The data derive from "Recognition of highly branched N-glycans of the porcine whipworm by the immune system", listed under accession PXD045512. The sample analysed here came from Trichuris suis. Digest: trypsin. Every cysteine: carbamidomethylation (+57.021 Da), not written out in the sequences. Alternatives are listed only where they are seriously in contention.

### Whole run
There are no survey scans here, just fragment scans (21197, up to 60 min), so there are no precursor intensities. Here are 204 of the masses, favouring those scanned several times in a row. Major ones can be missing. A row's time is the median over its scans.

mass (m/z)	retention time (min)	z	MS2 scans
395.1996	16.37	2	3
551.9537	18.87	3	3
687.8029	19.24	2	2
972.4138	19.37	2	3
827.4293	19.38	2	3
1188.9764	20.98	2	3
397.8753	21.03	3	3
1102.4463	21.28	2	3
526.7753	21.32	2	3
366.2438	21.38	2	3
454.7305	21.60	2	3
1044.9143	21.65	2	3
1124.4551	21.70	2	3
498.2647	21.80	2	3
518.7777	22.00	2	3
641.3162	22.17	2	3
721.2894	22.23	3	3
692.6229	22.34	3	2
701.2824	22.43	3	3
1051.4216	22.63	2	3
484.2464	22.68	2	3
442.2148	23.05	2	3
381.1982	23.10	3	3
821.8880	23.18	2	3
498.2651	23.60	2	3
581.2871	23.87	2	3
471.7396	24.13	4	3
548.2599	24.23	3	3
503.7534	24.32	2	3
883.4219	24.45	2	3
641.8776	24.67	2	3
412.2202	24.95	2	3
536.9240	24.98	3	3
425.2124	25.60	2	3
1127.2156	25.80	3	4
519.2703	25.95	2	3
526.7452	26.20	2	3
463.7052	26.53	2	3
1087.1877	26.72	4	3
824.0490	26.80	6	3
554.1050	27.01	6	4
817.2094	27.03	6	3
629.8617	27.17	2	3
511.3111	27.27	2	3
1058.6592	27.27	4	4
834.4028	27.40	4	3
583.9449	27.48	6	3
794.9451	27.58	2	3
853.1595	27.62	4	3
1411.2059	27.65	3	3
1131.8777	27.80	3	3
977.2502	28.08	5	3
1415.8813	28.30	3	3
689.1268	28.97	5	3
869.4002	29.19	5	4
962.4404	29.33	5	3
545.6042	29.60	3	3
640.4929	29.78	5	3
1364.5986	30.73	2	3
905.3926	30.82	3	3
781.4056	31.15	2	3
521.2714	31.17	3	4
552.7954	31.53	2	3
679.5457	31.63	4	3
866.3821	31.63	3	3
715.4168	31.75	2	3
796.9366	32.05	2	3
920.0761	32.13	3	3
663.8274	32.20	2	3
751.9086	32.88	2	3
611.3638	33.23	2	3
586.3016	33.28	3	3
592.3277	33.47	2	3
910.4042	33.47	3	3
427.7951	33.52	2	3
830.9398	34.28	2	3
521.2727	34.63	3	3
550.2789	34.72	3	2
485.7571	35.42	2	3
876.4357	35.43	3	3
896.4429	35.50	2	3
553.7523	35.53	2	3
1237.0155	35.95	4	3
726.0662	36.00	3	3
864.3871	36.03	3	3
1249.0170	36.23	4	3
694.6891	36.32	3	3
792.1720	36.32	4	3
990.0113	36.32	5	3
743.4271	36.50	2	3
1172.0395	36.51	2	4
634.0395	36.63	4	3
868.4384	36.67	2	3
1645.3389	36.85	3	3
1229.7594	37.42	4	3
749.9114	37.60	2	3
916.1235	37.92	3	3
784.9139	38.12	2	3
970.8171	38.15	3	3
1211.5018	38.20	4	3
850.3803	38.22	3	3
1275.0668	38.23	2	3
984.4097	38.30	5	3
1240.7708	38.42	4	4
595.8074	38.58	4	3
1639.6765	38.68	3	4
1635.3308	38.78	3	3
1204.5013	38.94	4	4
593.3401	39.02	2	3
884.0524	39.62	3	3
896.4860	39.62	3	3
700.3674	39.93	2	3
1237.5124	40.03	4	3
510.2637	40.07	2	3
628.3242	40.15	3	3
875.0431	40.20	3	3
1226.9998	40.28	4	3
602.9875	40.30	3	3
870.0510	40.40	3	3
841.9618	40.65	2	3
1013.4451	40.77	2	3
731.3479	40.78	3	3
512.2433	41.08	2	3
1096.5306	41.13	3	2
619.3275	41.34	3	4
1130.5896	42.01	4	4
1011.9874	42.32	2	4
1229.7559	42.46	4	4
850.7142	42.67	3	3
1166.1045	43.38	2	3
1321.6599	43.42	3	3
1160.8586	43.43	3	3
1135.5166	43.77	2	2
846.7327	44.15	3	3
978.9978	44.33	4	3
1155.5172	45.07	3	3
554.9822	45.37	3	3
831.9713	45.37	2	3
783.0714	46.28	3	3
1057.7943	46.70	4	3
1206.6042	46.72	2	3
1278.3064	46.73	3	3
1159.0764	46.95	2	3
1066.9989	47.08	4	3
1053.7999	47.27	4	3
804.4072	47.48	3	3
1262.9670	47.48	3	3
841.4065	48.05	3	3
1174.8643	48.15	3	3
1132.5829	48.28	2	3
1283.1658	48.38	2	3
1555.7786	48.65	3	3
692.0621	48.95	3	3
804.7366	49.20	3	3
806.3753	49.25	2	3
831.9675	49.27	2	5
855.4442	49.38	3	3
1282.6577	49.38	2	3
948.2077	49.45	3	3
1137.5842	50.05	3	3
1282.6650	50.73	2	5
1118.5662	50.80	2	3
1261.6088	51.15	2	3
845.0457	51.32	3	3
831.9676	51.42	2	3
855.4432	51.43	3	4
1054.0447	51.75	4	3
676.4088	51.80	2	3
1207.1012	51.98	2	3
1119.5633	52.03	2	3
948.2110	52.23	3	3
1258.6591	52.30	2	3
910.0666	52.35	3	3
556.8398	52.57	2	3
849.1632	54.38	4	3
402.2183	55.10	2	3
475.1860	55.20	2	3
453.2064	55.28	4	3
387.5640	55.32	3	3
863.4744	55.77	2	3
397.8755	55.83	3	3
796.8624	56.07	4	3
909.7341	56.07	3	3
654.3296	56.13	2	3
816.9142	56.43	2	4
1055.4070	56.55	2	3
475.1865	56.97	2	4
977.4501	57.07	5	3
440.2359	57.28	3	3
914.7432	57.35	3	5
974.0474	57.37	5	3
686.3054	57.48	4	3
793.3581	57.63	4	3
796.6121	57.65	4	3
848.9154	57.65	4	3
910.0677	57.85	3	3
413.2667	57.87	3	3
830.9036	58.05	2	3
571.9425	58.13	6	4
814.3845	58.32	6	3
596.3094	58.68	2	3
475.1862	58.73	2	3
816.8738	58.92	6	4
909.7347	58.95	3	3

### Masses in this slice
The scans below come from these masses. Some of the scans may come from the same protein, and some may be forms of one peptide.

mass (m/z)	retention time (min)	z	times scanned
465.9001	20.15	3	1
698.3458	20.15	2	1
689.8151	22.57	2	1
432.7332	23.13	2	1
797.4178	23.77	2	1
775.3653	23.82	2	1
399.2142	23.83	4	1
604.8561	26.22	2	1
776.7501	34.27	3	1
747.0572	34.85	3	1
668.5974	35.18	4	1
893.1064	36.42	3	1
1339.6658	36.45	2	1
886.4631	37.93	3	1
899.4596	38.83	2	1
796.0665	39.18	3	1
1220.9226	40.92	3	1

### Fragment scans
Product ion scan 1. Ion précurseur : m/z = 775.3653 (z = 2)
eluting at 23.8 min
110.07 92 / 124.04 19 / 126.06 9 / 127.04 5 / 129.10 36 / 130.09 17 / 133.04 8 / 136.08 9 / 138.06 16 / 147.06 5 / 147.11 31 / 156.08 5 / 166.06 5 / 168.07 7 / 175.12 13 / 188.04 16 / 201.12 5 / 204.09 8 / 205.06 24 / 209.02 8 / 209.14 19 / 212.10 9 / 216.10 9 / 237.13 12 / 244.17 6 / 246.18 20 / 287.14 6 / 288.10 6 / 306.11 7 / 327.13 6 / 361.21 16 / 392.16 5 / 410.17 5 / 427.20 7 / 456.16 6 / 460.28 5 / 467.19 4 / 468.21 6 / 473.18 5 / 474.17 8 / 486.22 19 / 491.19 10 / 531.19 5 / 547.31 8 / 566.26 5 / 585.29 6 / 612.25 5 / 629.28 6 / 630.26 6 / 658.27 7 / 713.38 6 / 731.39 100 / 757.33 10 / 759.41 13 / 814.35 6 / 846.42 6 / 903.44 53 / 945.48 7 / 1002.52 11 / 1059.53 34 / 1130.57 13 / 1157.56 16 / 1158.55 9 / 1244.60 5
Hits:
1) GM[Oxidation]TNAGVGDPSSVDVK | secure
Peaks accounted for: y1-H2O = 129.10, y1-NH3 = 130.09, y1 = 147.11, b2 = 205.06, int TN = 216.10, y2 = 246.18, int TNA = 287.14, b3-H2O = 288.10, b3 = 306.11, y3 = 361.21, b5-CH4SO = 427.20, y4 = 460.28, b5-H2O = 473.18, b5-NH3 = 474.17, int PSSVD = 486.22, b5 = 491.19, b6-NH3 = 531.19, y5 = 547.31, int PSSVDV = 585.29, b7-H2O = 629.28, b7-NH3 = 630.26, y7-H2O = 713.38, y7 = 731.39, y8 = 846.42, y9 = 903.44, y11 = 1059.53, y12 = 1130.57

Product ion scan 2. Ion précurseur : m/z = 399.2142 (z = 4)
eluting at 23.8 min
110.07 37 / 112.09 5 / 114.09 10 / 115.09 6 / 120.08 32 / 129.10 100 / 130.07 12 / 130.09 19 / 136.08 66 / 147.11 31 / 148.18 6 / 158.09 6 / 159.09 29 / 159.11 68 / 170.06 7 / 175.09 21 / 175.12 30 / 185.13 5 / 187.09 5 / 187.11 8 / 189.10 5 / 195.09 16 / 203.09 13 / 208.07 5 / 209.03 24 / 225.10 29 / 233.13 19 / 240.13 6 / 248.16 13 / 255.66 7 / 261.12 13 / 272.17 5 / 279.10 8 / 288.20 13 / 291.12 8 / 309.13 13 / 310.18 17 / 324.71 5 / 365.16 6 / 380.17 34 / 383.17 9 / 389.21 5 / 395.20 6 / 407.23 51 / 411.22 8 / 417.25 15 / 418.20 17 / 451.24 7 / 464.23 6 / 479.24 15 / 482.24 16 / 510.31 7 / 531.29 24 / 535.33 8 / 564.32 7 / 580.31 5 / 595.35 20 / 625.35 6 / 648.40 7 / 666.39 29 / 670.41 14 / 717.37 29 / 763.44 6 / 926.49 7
Hits:
1) SVSHGTVYDLKPYK | secure
Peaks accounted for: immonium H = 110.07, y1-H2O = 129.10, y1-NH3 = 130.09, immonium Y = 136.08, y1 = 147.11, a2 = 159.11, b2 = 187.11, y2 = 310.18, y5++ = 324.71, int SHGT = 383.17, int HGTV = 395.20, y3 = 407.23, y4 = 535.33, y5 = 648.40, y6 = 763.44, y7 = 926.49

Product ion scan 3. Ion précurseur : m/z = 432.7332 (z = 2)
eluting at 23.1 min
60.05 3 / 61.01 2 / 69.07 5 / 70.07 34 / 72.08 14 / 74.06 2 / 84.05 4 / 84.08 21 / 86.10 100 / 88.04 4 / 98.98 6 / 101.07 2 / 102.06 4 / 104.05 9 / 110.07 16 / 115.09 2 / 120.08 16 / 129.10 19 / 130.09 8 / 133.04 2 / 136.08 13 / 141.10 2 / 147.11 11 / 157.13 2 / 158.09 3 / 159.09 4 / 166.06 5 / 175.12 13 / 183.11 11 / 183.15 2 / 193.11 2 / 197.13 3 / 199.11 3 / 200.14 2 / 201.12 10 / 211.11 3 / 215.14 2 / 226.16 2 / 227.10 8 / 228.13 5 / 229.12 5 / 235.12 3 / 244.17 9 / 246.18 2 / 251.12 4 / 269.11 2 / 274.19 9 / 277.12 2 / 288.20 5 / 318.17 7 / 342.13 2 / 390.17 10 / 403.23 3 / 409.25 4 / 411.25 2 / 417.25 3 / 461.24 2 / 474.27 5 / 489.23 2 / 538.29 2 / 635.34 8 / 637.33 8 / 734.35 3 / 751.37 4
Hits:
1) INYAEVR | secure
Peaks accounted for: immonium V = 72.08, immonium E-H2O = 84.05, immonium L/I = 86.10, immonium E = 102.06, immonium Y = 136.08, y1-NH3 = 158.09, y1 = 175.12, a2 = 200.14, b2-NH3 = 211.11, b2 = 228.13, y2 = 274.19, y3 = 403.23, y4 = 474.27, y5 = 637.33, y6-NH3 = 734.35, y6 = 751.37

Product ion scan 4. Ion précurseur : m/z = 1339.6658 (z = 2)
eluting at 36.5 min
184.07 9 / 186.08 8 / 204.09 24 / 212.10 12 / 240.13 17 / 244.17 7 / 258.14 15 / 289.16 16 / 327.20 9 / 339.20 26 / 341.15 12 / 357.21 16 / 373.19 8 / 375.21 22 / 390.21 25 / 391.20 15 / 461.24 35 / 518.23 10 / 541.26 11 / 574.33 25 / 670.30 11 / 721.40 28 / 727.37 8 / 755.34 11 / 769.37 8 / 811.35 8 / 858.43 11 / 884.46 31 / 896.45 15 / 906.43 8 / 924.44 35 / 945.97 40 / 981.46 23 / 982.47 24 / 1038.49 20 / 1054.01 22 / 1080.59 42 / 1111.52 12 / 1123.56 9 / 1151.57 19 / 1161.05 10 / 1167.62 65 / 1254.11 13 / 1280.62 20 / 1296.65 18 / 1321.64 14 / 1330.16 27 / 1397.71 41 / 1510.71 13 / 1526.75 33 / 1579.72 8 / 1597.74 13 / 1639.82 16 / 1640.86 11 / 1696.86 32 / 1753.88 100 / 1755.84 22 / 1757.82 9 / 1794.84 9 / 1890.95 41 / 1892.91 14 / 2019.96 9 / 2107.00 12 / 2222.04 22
Hits:
1) AVSVVDSEHGGLETESPVYFLATGGR isolated at M+1 | secure
Peaks accounted for: b3-H2O = 240.13, b3 = 258.14, y3 = 289.16, b4-H2O = 339.20, b4 = 357.21, y4-NH3 = 373.19, y4 = 390.21, y5 = 461.24, y6 = 574.33, y7 = 721.40, b8-H2O = 769.37, y8 = 884.46, a9 = 896.45, b9-H2O = 906.43, b9 = 924.44, y18++ = 945.97, b10 = 981.46, b10 iso1 = 982.47, b11 = 1038.49, y20++ = 1054.01, y10 = 1080.59, y21++ = 1111.52, b12 = 1151.57, y22++ = 1161.05, y11 = 1167.62, y24++ = 1254.11, b13 = 1280.62, y12 = 1296.65, p-H2O++ = 1330.16, y13 = 1397.71, b15 = 1510.71, y14 = 1526.75, b16-H2O = 1579.72, b16 = 1597.74, y15 = 1639.82, y16 = 1696.86, y17 = 1753.88, y18 = 1890.95, y19 = 2019.96, y20 = 2107.00, y21 = 2222.04

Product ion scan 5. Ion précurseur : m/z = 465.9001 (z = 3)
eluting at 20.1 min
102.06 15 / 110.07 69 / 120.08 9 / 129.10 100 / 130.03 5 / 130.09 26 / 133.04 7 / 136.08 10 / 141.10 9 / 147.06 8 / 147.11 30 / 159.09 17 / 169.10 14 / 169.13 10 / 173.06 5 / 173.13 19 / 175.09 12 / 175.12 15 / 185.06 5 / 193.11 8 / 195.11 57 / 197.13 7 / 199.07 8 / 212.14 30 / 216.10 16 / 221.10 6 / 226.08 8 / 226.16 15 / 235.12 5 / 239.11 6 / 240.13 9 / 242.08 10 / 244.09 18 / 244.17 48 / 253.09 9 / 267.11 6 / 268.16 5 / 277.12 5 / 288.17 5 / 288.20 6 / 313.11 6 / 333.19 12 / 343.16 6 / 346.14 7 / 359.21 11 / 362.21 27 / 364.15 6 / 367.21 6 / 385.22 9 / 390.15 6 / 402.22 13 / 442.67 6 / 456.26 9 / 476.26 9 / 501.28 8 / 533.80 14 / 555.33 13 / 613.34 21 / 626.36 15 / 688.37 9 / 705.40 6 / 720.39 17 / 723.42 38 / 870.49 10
Hits:
1) NEVGDSAPAVAHTK | secure
Peaks accounted for: immonium E = 102.06, immonium H = 110.07, y1-H2O = 129.10, y1-NH3 = 130.09, y1 = 147.11, a2 = 216.10, b2-H2O = 226.08, int APA = 240.13, b2 = 244.09, int PAV = 268.16, b3 = 343.16, y7++ = 362.21, y3-H2O = 367.21, y3 = 385.22, y4 = 456.26, int PAVAH = 476.26, y5 = 555.33, y6 = 626.36, y7-H2O = 705.40, y7 = 723.42

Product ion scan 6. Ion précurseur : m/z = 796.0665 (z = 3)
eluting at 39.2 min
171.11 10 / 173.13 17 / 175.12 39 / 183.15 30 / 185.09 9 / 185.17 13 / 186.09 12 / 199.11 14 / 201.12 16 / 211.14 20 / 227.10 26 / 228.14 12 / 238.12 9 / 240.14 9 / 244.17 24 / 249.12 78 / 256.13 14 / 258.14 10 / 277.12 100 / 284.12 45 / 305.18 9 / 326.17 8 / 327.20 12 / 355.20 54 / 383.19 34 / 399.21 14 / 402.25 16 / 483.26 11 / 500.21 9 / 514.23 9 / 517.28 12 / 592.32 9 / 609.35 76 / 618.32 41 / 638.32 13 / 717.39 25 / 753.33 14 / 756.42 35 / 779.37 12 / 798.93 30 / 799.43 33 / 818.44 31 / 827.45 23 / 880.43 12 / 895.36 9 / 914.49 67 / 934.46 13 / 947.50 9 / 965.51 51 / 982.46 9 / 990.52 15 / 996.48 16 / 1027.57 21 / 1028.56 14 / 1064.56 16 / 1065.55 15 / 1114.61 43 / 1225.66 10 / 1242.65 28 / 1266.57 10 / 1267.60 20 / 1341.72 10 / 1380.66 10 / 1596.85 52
Hits:
1) FEMPEGVPSAVQSLSAFPLSHR | secure
Peaks accounted for: int AV = 171.11, int SL-CO = 173.13, y1 = 175.12, int PL-CO = 183.15, int PS = 185.09, int PE-CO = 199.11, int SL = 201.12, int PL = 211.14, int PE = 227.10, int VQ = 228.14, int PSA-H2O = 238.12, int SAV-H2O = 240.14, a2 = 249.12, int PSA = 256.13, int SAV = 258.14, b2 = 277.12, int PEG = 284.12, y5++ = 305.18, int VPSA = 355.20, int PEGV = 383.19, y3 = 399.21, int PSAVQ = 483.26, y5-NH3 = 592.32, y5 = 609.35, y6 = 756.42, y15++ = 798.93, y15++ iso1 = 799.43, y7 = 827.45, y8 = 914.49, y9 = 1027.57, y10 = 1114.61, y11 = 1242.65, y12 = 1341.72, y15 = 1596.85

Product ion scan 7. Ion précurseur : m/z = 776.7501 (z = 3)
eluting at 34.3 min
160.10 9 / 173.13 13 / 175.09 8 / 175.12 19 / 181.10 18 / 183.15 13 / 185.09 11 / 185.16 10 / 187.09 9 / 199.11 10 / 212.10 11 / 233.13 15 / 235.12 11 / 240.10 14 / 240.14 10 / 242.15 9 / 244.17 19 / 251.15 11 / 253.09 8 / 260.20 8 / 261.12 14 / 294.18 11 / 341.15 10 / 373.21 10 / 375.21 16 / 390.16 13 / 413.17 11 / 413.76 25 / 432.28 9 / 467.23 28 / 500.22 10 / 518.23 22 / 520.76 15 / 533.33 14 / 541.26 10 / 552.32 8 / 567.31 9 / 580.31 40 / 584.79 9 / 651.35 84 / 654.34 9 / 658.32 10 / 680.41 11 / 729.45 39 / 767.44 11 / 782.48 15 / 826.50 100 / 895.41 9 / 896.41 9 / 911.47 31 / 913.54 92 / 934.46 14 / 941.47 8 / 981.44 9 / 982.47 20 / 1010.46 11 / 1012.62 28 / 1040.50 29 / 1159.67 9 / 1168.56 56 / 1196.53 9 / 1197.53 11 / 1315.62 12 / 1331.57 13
Hits:
1) SIEHIAPYEQFVSPPVTTALK isolated at M+1 | secure
Peaks accounted for: a2 = 173.13, int SP = 185.09, int PY-CO = 233.13, int HI = 251.15, y2 = 260.20, int PY = 261.12, int PPV = 294.18, int VTTA = 373.21, int QFV = 375.21, y8++ = 413.76, y4 = 432.28, b4 = 467.23, int PYEQ = 518.23, b9++ = 520.76, y5 = 533.33, a5 = 552.32, int PPVTTA = 567.31, b5 = 580.31, b10++ = 584.79, b6 = 651.35, b11++ = 658.32, y7 = 729.45, y8 = 826.50, b8 = 911.47, y9 = 913.54, y10 = 1012.62, b9 = 1040.50, y11 = 1159.67, b10 = 1168.56, b11 = 1315.62

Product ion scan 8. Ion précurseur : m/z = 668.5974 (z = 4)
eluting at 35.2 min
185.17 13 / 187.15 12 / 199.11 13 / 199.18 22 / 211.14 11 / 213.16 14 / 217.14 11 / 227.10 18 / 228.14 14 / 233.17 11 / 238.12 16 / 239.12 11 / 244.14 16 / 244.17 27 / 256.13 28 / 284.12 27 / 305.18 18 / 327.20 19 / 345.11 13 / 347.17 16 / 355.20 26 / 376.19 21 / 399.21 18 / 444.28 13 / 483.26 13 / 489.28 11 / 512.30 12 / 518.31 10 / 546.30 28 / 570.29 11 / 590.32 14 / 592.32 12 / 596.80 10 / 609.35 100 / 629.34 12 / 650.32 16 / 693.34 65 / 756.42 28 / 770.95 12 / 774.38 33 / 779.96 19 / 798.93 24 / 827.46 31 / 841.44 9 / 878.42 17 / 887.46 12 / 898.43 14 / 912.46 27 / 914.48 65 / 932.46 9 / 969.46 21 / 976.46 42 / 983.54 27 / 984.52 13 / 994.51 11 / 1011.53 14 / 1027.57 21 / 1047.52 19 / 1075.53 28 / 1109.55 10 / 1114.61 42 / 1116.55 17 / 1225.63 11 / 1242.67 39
Compared with scan 6, the neutral mass is about 285.18 Da heavier. The peaks in common include scan 6's y5++, y6, y7, y8, y9, y10, y11 and y15++.
Hits:
1) LRFEM[Oxidation]PEGVPSAVQSLSAFPLSHR | secure
Peaks accounted for: int PE-CO = 199.11, int PL = 211.14, int PE = 227.10, int VQ = 228.14, int PSA-H2O = 238.12, int PSA = 256.13, int PEG = 284.12, y5++ = 305.18, b5++ = 347.17, int VPSA = 355.20, y3 = 399.21, int PSAVQ = 483.26, y4 = 512.30, a4 = 518.31, b4 = 546.30, int PSAVQS = 570.29, y5-NH3 = 592.32, y5 = 609.35, b5-CH4SO = 629.34, b5 = 693.34, y6 = 756.42, y15++ = 798.93, y7 = 827.46, b8-CH4SO = 912.46, y8 = 914.48, b8 = 976.46, b9-CH4SO = 1011.53, y9 = 1027.57, a9 = 1047.52, b9 = 1075.53, y10 = 1114.61, y11-NH3 = 1225.63, y11 = 1242.67

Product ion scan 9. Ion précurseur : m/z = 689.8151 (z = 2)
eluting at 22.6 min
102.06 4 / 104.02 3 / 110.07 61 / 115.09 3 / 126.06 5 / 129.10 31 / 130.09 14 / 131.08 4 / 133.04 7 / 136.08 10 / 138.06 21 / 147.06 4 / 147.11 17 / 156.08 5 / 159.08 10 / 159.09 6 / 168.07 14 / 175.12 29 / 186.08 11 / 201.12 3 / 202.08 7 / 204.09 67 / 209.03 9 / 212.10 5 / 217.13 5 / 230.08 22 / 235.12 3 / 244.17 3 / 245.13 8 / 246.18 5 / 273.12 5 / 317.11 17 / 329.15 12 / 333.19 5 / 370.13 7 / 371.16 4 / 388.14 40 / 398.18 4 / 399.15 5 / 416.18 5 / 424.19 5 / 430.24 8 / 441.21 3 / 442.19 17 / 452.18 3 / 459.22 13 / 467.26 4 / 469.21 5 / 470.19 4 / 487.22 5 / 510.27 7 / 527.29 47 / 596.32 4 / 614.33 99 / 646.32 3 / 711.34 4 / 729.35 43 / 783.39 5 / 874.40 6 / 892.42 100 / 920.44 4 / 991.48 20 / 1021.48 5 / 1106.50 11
Hits:
1) ASNDVYDSPPSAR | secure
Peaks accounted for: a2 = 131.08, immonium Y = 136.08, b2 = 159.08, y1 = 175.12, int SN = 202.08, int ND = 230.08, a3 = 245.13, b3 = 273.12, int SND = 317.11, int NDV = 329.15, y3 = 333.19, b4-H2O = 370.13, b4 = 388.14, int SNDV = 416.18, y4 = 430.24, a5 = 459.22, b5-H2O = 469.21, b5-NH3 = 470.19, b5 = 487.22, y5-NH3 = 510.27, y5 = 527.29, y6-H2O = 596.32, y6 = 614.33, y7-H2O = 711.34, y7 = 729.35, y8-H2O = 874.40, y8 = 892.42, y9 = 991.48, y10 = 1106.50

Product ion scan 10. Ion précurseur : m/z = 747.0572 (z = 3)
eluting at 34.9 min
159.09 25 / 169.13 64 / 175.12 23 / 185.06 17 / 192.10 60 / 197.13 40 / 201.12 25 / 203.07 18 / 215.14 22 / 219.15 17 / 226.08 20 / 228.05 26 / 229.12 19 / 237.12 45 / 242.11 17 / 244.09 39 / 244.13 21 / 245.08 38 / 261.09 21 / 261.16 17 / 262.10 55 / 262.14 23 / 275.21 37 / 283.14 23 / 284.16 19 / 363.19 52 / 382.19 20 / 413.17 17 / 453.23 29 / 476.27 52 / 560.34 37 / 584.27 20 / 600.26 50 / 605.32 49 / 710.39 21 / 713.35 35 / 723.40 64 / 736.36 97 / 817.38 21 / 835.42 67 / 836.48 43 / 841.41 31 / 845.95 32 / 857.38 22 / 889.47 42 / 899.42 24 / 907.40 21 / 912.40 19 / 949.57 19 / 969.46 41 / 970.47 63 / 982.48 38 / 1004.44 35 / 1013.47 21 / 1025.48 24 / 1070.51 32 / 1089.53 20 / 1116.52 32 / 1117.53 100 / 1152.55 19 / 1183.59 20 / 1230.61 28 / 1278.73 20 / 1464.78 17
Hits:
1) YTPVSPEGESELLLYGIDKK isolated at M+1 | probable
Peaks accounted for: a2 = 237.12, y2 = 275.21, y5 = 560.34, y6 = 723.40, y7 = 836.48, y15++ = 845.95, y16++ = 889.47, y8 = 949.57, y11 = 1278.73

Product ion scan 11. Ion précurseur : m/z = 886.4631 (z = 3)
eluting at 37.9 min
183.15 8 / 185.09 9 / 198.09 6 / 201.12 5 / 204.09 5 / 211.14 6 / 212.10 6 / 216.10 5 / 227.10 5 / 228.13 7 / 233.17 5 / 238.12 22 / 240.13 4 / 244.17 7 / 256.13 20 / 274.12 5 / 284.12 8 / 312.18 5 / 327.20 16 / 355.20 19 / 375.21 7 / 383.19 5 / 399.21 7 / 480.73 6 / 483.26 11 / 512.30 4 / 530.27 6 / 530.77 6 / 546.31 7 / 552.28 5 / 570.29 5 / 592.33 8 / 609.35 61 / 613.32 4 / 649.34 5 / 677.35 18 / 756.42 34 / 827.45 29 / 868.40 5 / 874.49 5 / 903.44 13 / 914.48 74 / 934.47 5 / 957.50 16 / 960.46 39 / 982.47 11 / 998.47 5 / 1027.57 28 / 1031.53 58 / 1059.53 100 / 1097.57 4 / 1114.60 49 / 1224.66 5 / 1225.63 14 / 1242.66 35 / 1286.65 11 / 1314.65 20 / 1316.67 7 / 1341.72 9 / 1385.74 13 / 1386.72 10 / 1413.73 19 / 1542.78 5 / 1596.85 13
Hits:
1) LRFEMPEGVPSAVQSLSAFPLSHR isolated at M+2 | secure
Peaks accounted for: int PL-CO = 183.15, int PS = 185.09, int QS-H2O = 198.09, int SL = 201.12, int PL = 211.14, int QS = 216.10, int PE = 227.10, int VQ = 228.13, int PSA-H2O = 238.12, int PSA = 256.13, int PEG = 284.12, y2 = 312.18, int VPSA = 355.20, int PEGV = 383.19, y3 = 399.21, b8++ = 480.73, int PSAVQ = 483.26, y4 = 512.30, b9++ = 530.27, b9++ iso1 = 530.77, b4 = 546.31, b10-NH3++ = 570.29, y5-NH3 = 592.33, y5 = 609.35, y11-NH3++ = 613.32, b5 = 677.35, y6 = 756.42, y7 = 827.45, b7 = 903.44, y8 = 914.48, b8 = 960.46, y9 = 1027.57, a9 = 1031.53, b9 = 1059.53, y10-NH3 = 1097.57, y10 = 1114.60, y11-H2O = 1224.66, y11-NH3 = 1225.63, y11 = 1242.66, b12 = 1314.65, y12 = 1341.72, b13 = 1413.73, y15 = 1596.85

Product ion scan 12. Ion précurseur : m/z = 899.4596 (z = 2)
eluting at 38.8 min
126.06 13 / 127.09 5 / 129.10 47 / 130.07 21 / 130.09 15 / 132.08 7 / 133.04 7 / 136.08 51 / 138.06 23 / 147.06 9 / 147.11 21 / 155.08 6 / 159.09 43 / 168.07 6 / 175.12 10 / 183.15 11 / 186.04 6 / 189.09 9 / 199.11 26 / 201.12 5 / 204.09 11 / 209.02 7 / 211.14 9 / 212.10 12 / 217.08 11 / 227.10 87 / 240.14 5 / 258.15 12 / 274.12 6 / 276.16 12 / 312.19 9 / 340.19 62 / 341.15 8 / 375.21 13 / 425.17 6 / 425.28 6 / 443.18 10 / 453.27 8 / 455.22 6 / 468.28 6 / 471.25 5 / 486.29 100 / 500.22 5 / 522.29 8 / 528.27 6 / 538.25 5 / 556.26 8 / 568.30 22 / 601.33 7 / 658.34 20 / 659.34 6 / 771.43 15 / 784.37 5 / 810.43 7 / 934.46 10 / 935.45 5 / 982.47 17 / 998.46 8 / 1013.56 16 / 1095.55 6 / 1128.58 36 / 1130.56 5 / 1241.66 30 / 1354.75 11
Hits:
1) SEPEIIDIELGDPLEK isolated at M+1 | secure
Peaks accounted for: y1-H2O = 129.10, y1-NH3 = 130.09, y1 = 147.11, a2 = 189.09, b2 = 217.08, y2-H2O = 258.15, y2 = 276.16, int PEI = 340.19, b4-H2O = 425.17, b4 = 443.18, int DPLE = 455.22, y4-H2O = 468.28, int EIID = 471.25, y4 = 486.29, a5 = 528.27, b5-H2O = 538.25, b5 = 556.26, int PEIID = 568.30, y6 = 658.34, y7 = 771.43, b7 = 784.37, y9 = 1013.56, y10 = 1128.58, y11 = 1241.66, y12 = 1354.75

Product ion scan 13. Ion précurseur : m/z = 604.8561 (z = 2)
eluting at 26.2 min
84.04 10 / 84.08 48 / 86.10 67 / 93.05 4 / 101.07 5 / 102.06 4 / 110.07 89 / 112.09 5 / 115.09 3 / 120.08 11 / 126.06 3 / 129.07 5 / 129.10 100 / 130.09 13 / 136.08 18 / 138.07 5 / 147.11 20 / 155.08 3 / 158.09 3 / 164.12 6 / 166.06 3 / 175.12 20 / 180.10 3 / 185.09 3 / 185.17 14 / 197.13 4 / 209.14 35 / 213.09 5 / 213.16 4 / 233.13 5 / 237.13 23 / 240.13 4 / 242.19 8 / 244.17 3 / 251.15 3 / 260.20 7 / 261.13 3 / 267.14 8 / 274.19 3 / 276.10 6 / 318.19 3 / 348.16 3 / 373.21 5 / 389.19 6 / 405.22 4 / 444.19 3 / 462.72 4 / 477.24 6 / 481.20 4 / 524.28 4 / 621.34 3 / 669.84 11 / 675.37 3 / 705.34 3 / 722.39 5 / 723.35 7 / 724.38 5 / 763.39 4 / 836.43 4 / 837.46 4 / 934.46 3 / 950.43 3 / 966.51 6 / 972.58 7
Hits:
1) HVVDGNTLIIK | secure
Peaks accounted for: immonium K-NH3 = 84.08, immonium L/I = 86.10, immonium H = 110.07, y1-H2O = 129.10, y1-NH3 = 130.09, y1 = 147.11, a2 = 209.14, b2 = 237.13, y2-H2O = 242.19, y2 = 260.20, b3-H2O = 318.19, b7-H2O = 705.34, b7 = 723.35, b8 = 836.43, y9 = 972.58

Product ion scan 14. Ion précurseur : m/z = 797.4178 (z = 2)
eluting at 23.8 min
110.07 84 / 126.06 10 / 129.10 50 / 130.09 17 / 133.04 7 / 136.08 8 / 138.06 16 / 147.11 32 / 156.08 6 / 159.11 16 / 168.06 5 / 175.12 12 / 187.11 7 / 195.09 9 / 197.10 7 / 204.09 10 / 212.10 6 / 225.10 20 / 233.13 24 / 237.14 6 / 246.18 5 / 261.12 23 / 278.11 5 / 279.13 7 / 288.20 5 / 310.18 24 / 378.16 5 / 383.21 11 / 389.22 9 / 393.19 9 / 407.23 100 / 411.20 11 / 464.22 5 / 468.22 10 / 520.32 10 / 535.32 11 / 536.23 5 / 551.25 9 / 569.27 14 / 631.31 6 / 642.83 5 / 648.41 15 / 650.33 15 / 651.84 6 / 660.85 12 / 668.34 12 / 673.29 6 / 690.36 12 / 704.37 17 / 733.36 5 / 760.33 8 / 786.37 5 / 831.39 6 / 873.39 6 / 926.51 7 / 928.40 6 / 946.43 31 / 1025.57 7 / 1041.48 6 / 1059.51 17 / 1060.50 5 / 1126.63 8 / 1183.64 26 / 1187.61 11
Same neutral mass as scan 2, in a different charge state and at about the same time. Shared peaks include that scan's b2, y1, y2, y3, y4, y5 and y7.
Hits:
1) SVSHGTVYDLKPYK | secure
Peaks accounted for: immonium H = 110.07, y1-H2O = 129.10, y1-NH3 = 130.09, immonium Y = 136.08, y1 = 147.11, a2 = 159.11, b2 = 187.11, int HG = 195.09, int SH-CO = 197.10, int SH = 225.10, int PY-CO = 233.13, int PY = 261.12, y2 = 310.18, y3-H2O = 389.22, b4-H2O = 393.19, y3 = 407.23, b4 = 411.20, b5 = 468.22, y4 = 535.32, b6-H2O = 551.25, b6 = 569.27, b12++ = 642.83, y5 = 648.41, b7-H2O = 650.33, y11-H2O++ = 651.84, y11++ = 660.85, b7 = 668.34, y12++ = 704.37, y7 = 926.51, b9 = 946.43, y8 = 1025.57, b10 = 1059.51, y9 = 1126.63, y10 = 1183.64, b11 = 1187.61

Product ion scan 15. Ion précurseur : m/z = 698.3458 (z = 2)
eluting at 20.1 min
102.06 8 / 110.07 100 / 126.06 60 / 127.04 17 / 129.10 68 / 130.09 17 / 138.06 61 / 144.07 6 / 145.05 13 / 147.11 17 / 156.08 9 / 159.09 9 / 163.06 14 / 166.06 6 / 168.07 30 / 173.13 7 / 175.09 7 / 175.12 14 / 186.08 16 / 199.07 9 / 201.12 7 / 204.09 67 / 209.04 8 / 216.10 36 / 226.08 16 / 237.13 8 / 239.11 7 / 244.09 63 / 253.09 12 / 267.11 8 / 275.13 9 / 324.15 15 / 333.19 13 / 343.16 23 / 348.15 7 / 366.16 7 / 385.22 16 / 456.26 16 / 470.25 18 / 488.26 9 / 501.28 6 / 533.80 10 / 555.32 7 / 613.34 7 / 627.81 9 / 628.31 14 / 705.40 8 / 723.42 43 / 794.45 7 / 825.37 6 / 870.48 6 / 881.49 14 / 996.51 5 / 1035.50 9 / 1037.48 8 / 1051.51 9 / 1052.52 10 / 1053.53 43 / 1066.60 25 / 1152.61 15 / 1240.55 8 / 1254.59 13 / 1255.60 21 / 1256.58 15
Same neutral mass as scan 5, in a different charge state and at about the same time. Recurring here: scan 5's b2, b3, y1, y3, y4, y5 and y7.
Hits:
1) NEVGDSAPAVAHTK | secure
Peaks accounted for: immonium E = 102.06, immonium H = 110.07, y1-H2O = 129.10, y1-NH3 = 130.09, y1 = 147.11, a2 = 216.10, b2-H2O = 226.08, b2 = 244.09, b3 = 343.16, y3 = 385.22, y4 = 456.26, y5 = 555.32, y7-H2O = 705.40, y7 = 723.42, y8 = 794.45, y9 = 881.49, y10 = 996.51, y11 = 1053.53, y12 = 1152.61

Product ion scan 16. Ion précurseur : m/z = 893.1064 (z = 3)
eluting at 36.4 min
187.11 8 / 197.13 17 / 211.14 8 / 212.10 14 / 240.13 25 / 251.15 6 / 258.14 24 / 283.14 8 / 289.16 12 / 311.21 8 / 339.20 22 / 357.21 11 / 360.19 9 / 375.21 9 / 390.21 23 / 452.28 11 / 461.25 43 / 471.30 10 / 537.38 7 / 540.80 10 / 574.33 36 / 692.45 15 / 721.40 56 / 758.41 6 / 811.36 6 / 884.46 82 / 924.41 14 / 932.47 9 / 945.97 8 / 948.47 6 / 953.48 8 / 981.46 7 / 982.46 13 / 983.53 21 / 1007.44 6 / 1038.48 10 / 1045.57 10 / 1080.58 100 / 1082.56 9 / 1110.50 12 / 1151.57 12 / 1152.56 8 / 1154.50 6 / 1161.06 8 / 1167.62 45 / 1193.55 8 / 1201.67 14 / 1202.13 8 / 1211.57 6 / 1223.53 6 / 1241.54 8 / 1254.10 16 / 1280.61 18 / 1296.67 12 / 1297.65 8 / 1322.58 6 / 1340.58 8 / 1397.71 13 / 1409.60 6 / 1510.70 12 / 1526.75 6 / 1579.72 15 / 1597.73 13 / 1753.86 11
Hits:
1) AVSVVDSEHGGLETESPVYFLATGGR | secure
Peaks accounted for: int VS = 187.11, int PV = 197.13, b3-H2O = 240.13, b3 = 258.14, y3 = 289.16, b4-H2O = 339.20, b4 = 357.21, int PVY = 360.19, y4 = 390.21, y5 = 461.25, y10++ = 540.80, y6 = 574.33, y7 = 721.40, y8 = 884.46, y18++ = 945.97, b10 = 981.46, y9 = 983.53, b11 = 1038.48, y10 = 1080.58, b12 = 1151.57, y22++ = 1161.06, y11 = 1167.62, y24++ = 1254.10, b13 = 1280.61, y12 = 1296.67, y13 = 1397.71, b15 = 1510.70, y14 = 1526.75, b16-H2O = 1579.72, b16 = 1597.73

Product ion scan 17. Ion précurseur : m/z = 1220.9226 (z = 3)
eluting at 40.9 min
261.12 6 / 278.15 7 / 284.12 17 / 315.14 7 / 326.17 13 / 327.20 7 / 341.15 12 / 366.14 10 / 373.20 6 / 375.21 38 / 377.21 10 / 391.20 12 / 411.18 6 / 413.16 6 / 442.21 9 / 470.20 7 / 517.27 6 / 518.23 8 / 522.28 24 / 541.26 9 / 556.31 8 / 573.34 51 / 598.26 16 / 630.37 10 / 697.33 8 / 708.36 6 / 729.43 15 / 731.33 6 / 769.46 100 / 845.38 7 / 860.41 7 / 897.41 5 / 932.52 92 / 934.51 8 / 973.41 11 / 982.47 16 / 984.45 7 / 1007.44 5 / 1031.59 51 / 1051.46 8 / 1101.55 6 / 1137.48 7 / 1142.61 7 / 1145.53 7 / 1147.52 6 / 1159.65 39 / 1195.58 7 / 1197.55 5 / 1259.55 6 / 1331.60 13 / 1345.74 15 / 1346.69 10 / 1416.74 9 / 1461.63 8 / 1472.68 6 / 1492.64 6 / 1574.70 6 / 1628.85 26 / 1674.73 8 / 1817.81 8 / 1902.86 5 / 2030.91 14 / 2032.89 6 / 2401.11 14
Hits:
1) AAAPVESFWVHYNSDIN[Deamidated]EPDAWQVYPVPVTTR isolated at M+1 | uncertain
2) AAAPVESFWVHYNSDINEPDAWQVYPVPVTTR isolated at M+2 | outside chance
3) AAAPVESFWVHYN[Deamidated]SDINEPDAWQVYPVPVTTR isolated at M+1 | outside chance
The 1 Da shift has two readings: isotope or deamidation.
Peaks accounted for (first sequence): int YP = 261.12, int PDA = 284.12, int WQ = 315.14, int PVE = 326.17, y3 = 377.21, int QVY = 391.20, int EPDA = 413.16, int PDAW = 470.20, y5-NH3 = 556.31, y5 = 573.34, int PDAWQ = 598.26, int PDAWQV = 697.33, y7 = 769.46, y8 = 932.52, b18-H2O++ = 1007.44, y9 = 1031.59, y10-NH3 = 1142.61, y10 = 1159.65, b11 = 1195.58, y11 = 1345.74, y12 = 1416.74, b13 = 1472.68, y14 = 1628.85, b15 = 1674.73, b17 = 1902.86

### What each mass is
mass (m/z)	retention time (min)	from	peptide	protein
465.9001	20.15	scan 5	NEVGDSAPAVAHTK	Fibronectin type III domain protein (A0A085LPX0)
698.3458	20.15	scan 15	NEVGDSAPAVAHTK	Fibronectin type III domain protein (A0A085LPX0)
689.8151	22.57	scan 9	ASNDVYDSPPSAR	Fibronectin type III domain protein (A0A085LPX0)
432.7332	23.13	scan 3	INYAEVR	Fibronectin type III domain protein (A0A085LPX0)
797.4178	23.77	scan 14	SVSHGTVYDLKPYK	Fibronectin type III domain protein (A0A085LPX0)
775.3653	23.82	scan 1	GM[Oxidation]TNAGVGDPSSVDVK	Fibronectin type III domain protein (A0A085LPX0)
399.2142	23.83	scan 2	SVSHGTVYDLKPYK	Fibronectin type III domain protein (A0A085LPX0)
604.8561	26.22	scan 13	HVVDGNTLIIK	Fibronectin type III domain protein (A0A085LPX0)
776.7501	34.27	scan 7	SIEHIAPYEQFVSPPVTTALK isolated at M+1	Fibronectin type III domain protein (A0A085LPX0)
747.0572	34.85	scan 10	YTPVSPEGESELLLYGIDKK isolated at M+1	Fibronectin type III domain protein (A0A085LPX0)
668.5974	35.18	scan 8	LRFEM[Oxidation]PEGVPSAVQSLSAFPLSHR	Fibronectin type III domain protein (A0A085LPX0)
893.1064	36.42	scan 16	AVSVVDSEHGGLETESPVYFLATGGR	Fibronectin type III domain protein (A0A085LPX0)
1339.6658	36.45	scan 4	AVSVVDSEHGGLETESPVYFLATGGR isolated at M+1	Fibronectin type III domain protein (A0A085LPX0)
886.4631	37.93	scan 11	LRFEMPEGVPSAVQSLSAFPLSHR isolated at M+2	Fibronectin type III domain protein (A0A085LPX0)
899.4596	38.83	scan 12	SEPEIIDIELGDPLEK isolated at M+1	Fibronectin type III domain protein (A0A085LPX0)
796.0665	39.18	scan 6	FEMPEGVPSAVQSLSAFPLSHR	Fibronectin type III domain protein (A0A085LPX0)
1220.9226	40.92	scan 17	AAAPVESFWVHYNSDIN[Deamidated]EPDAWQVYPVPVTTR isolated at M+1 (uncertain)	Fibronectin type III domain protein (A0A085LPX0)

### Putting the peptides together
- Scans 1, 2, 3, 4, 5, 6, 7, 8, 9, 10, 11, 12, 13, 14, 15, 16 and 17: 13 peptides of Fibronectin type III domain protein (M513_12098, A0A085LPX0). These scans cover residues 200-215, 302-322, 446-456, 540-559, 707-738, 764-777, 949-1006, 1075-1090 and 1177-1202 of its 1333 residues.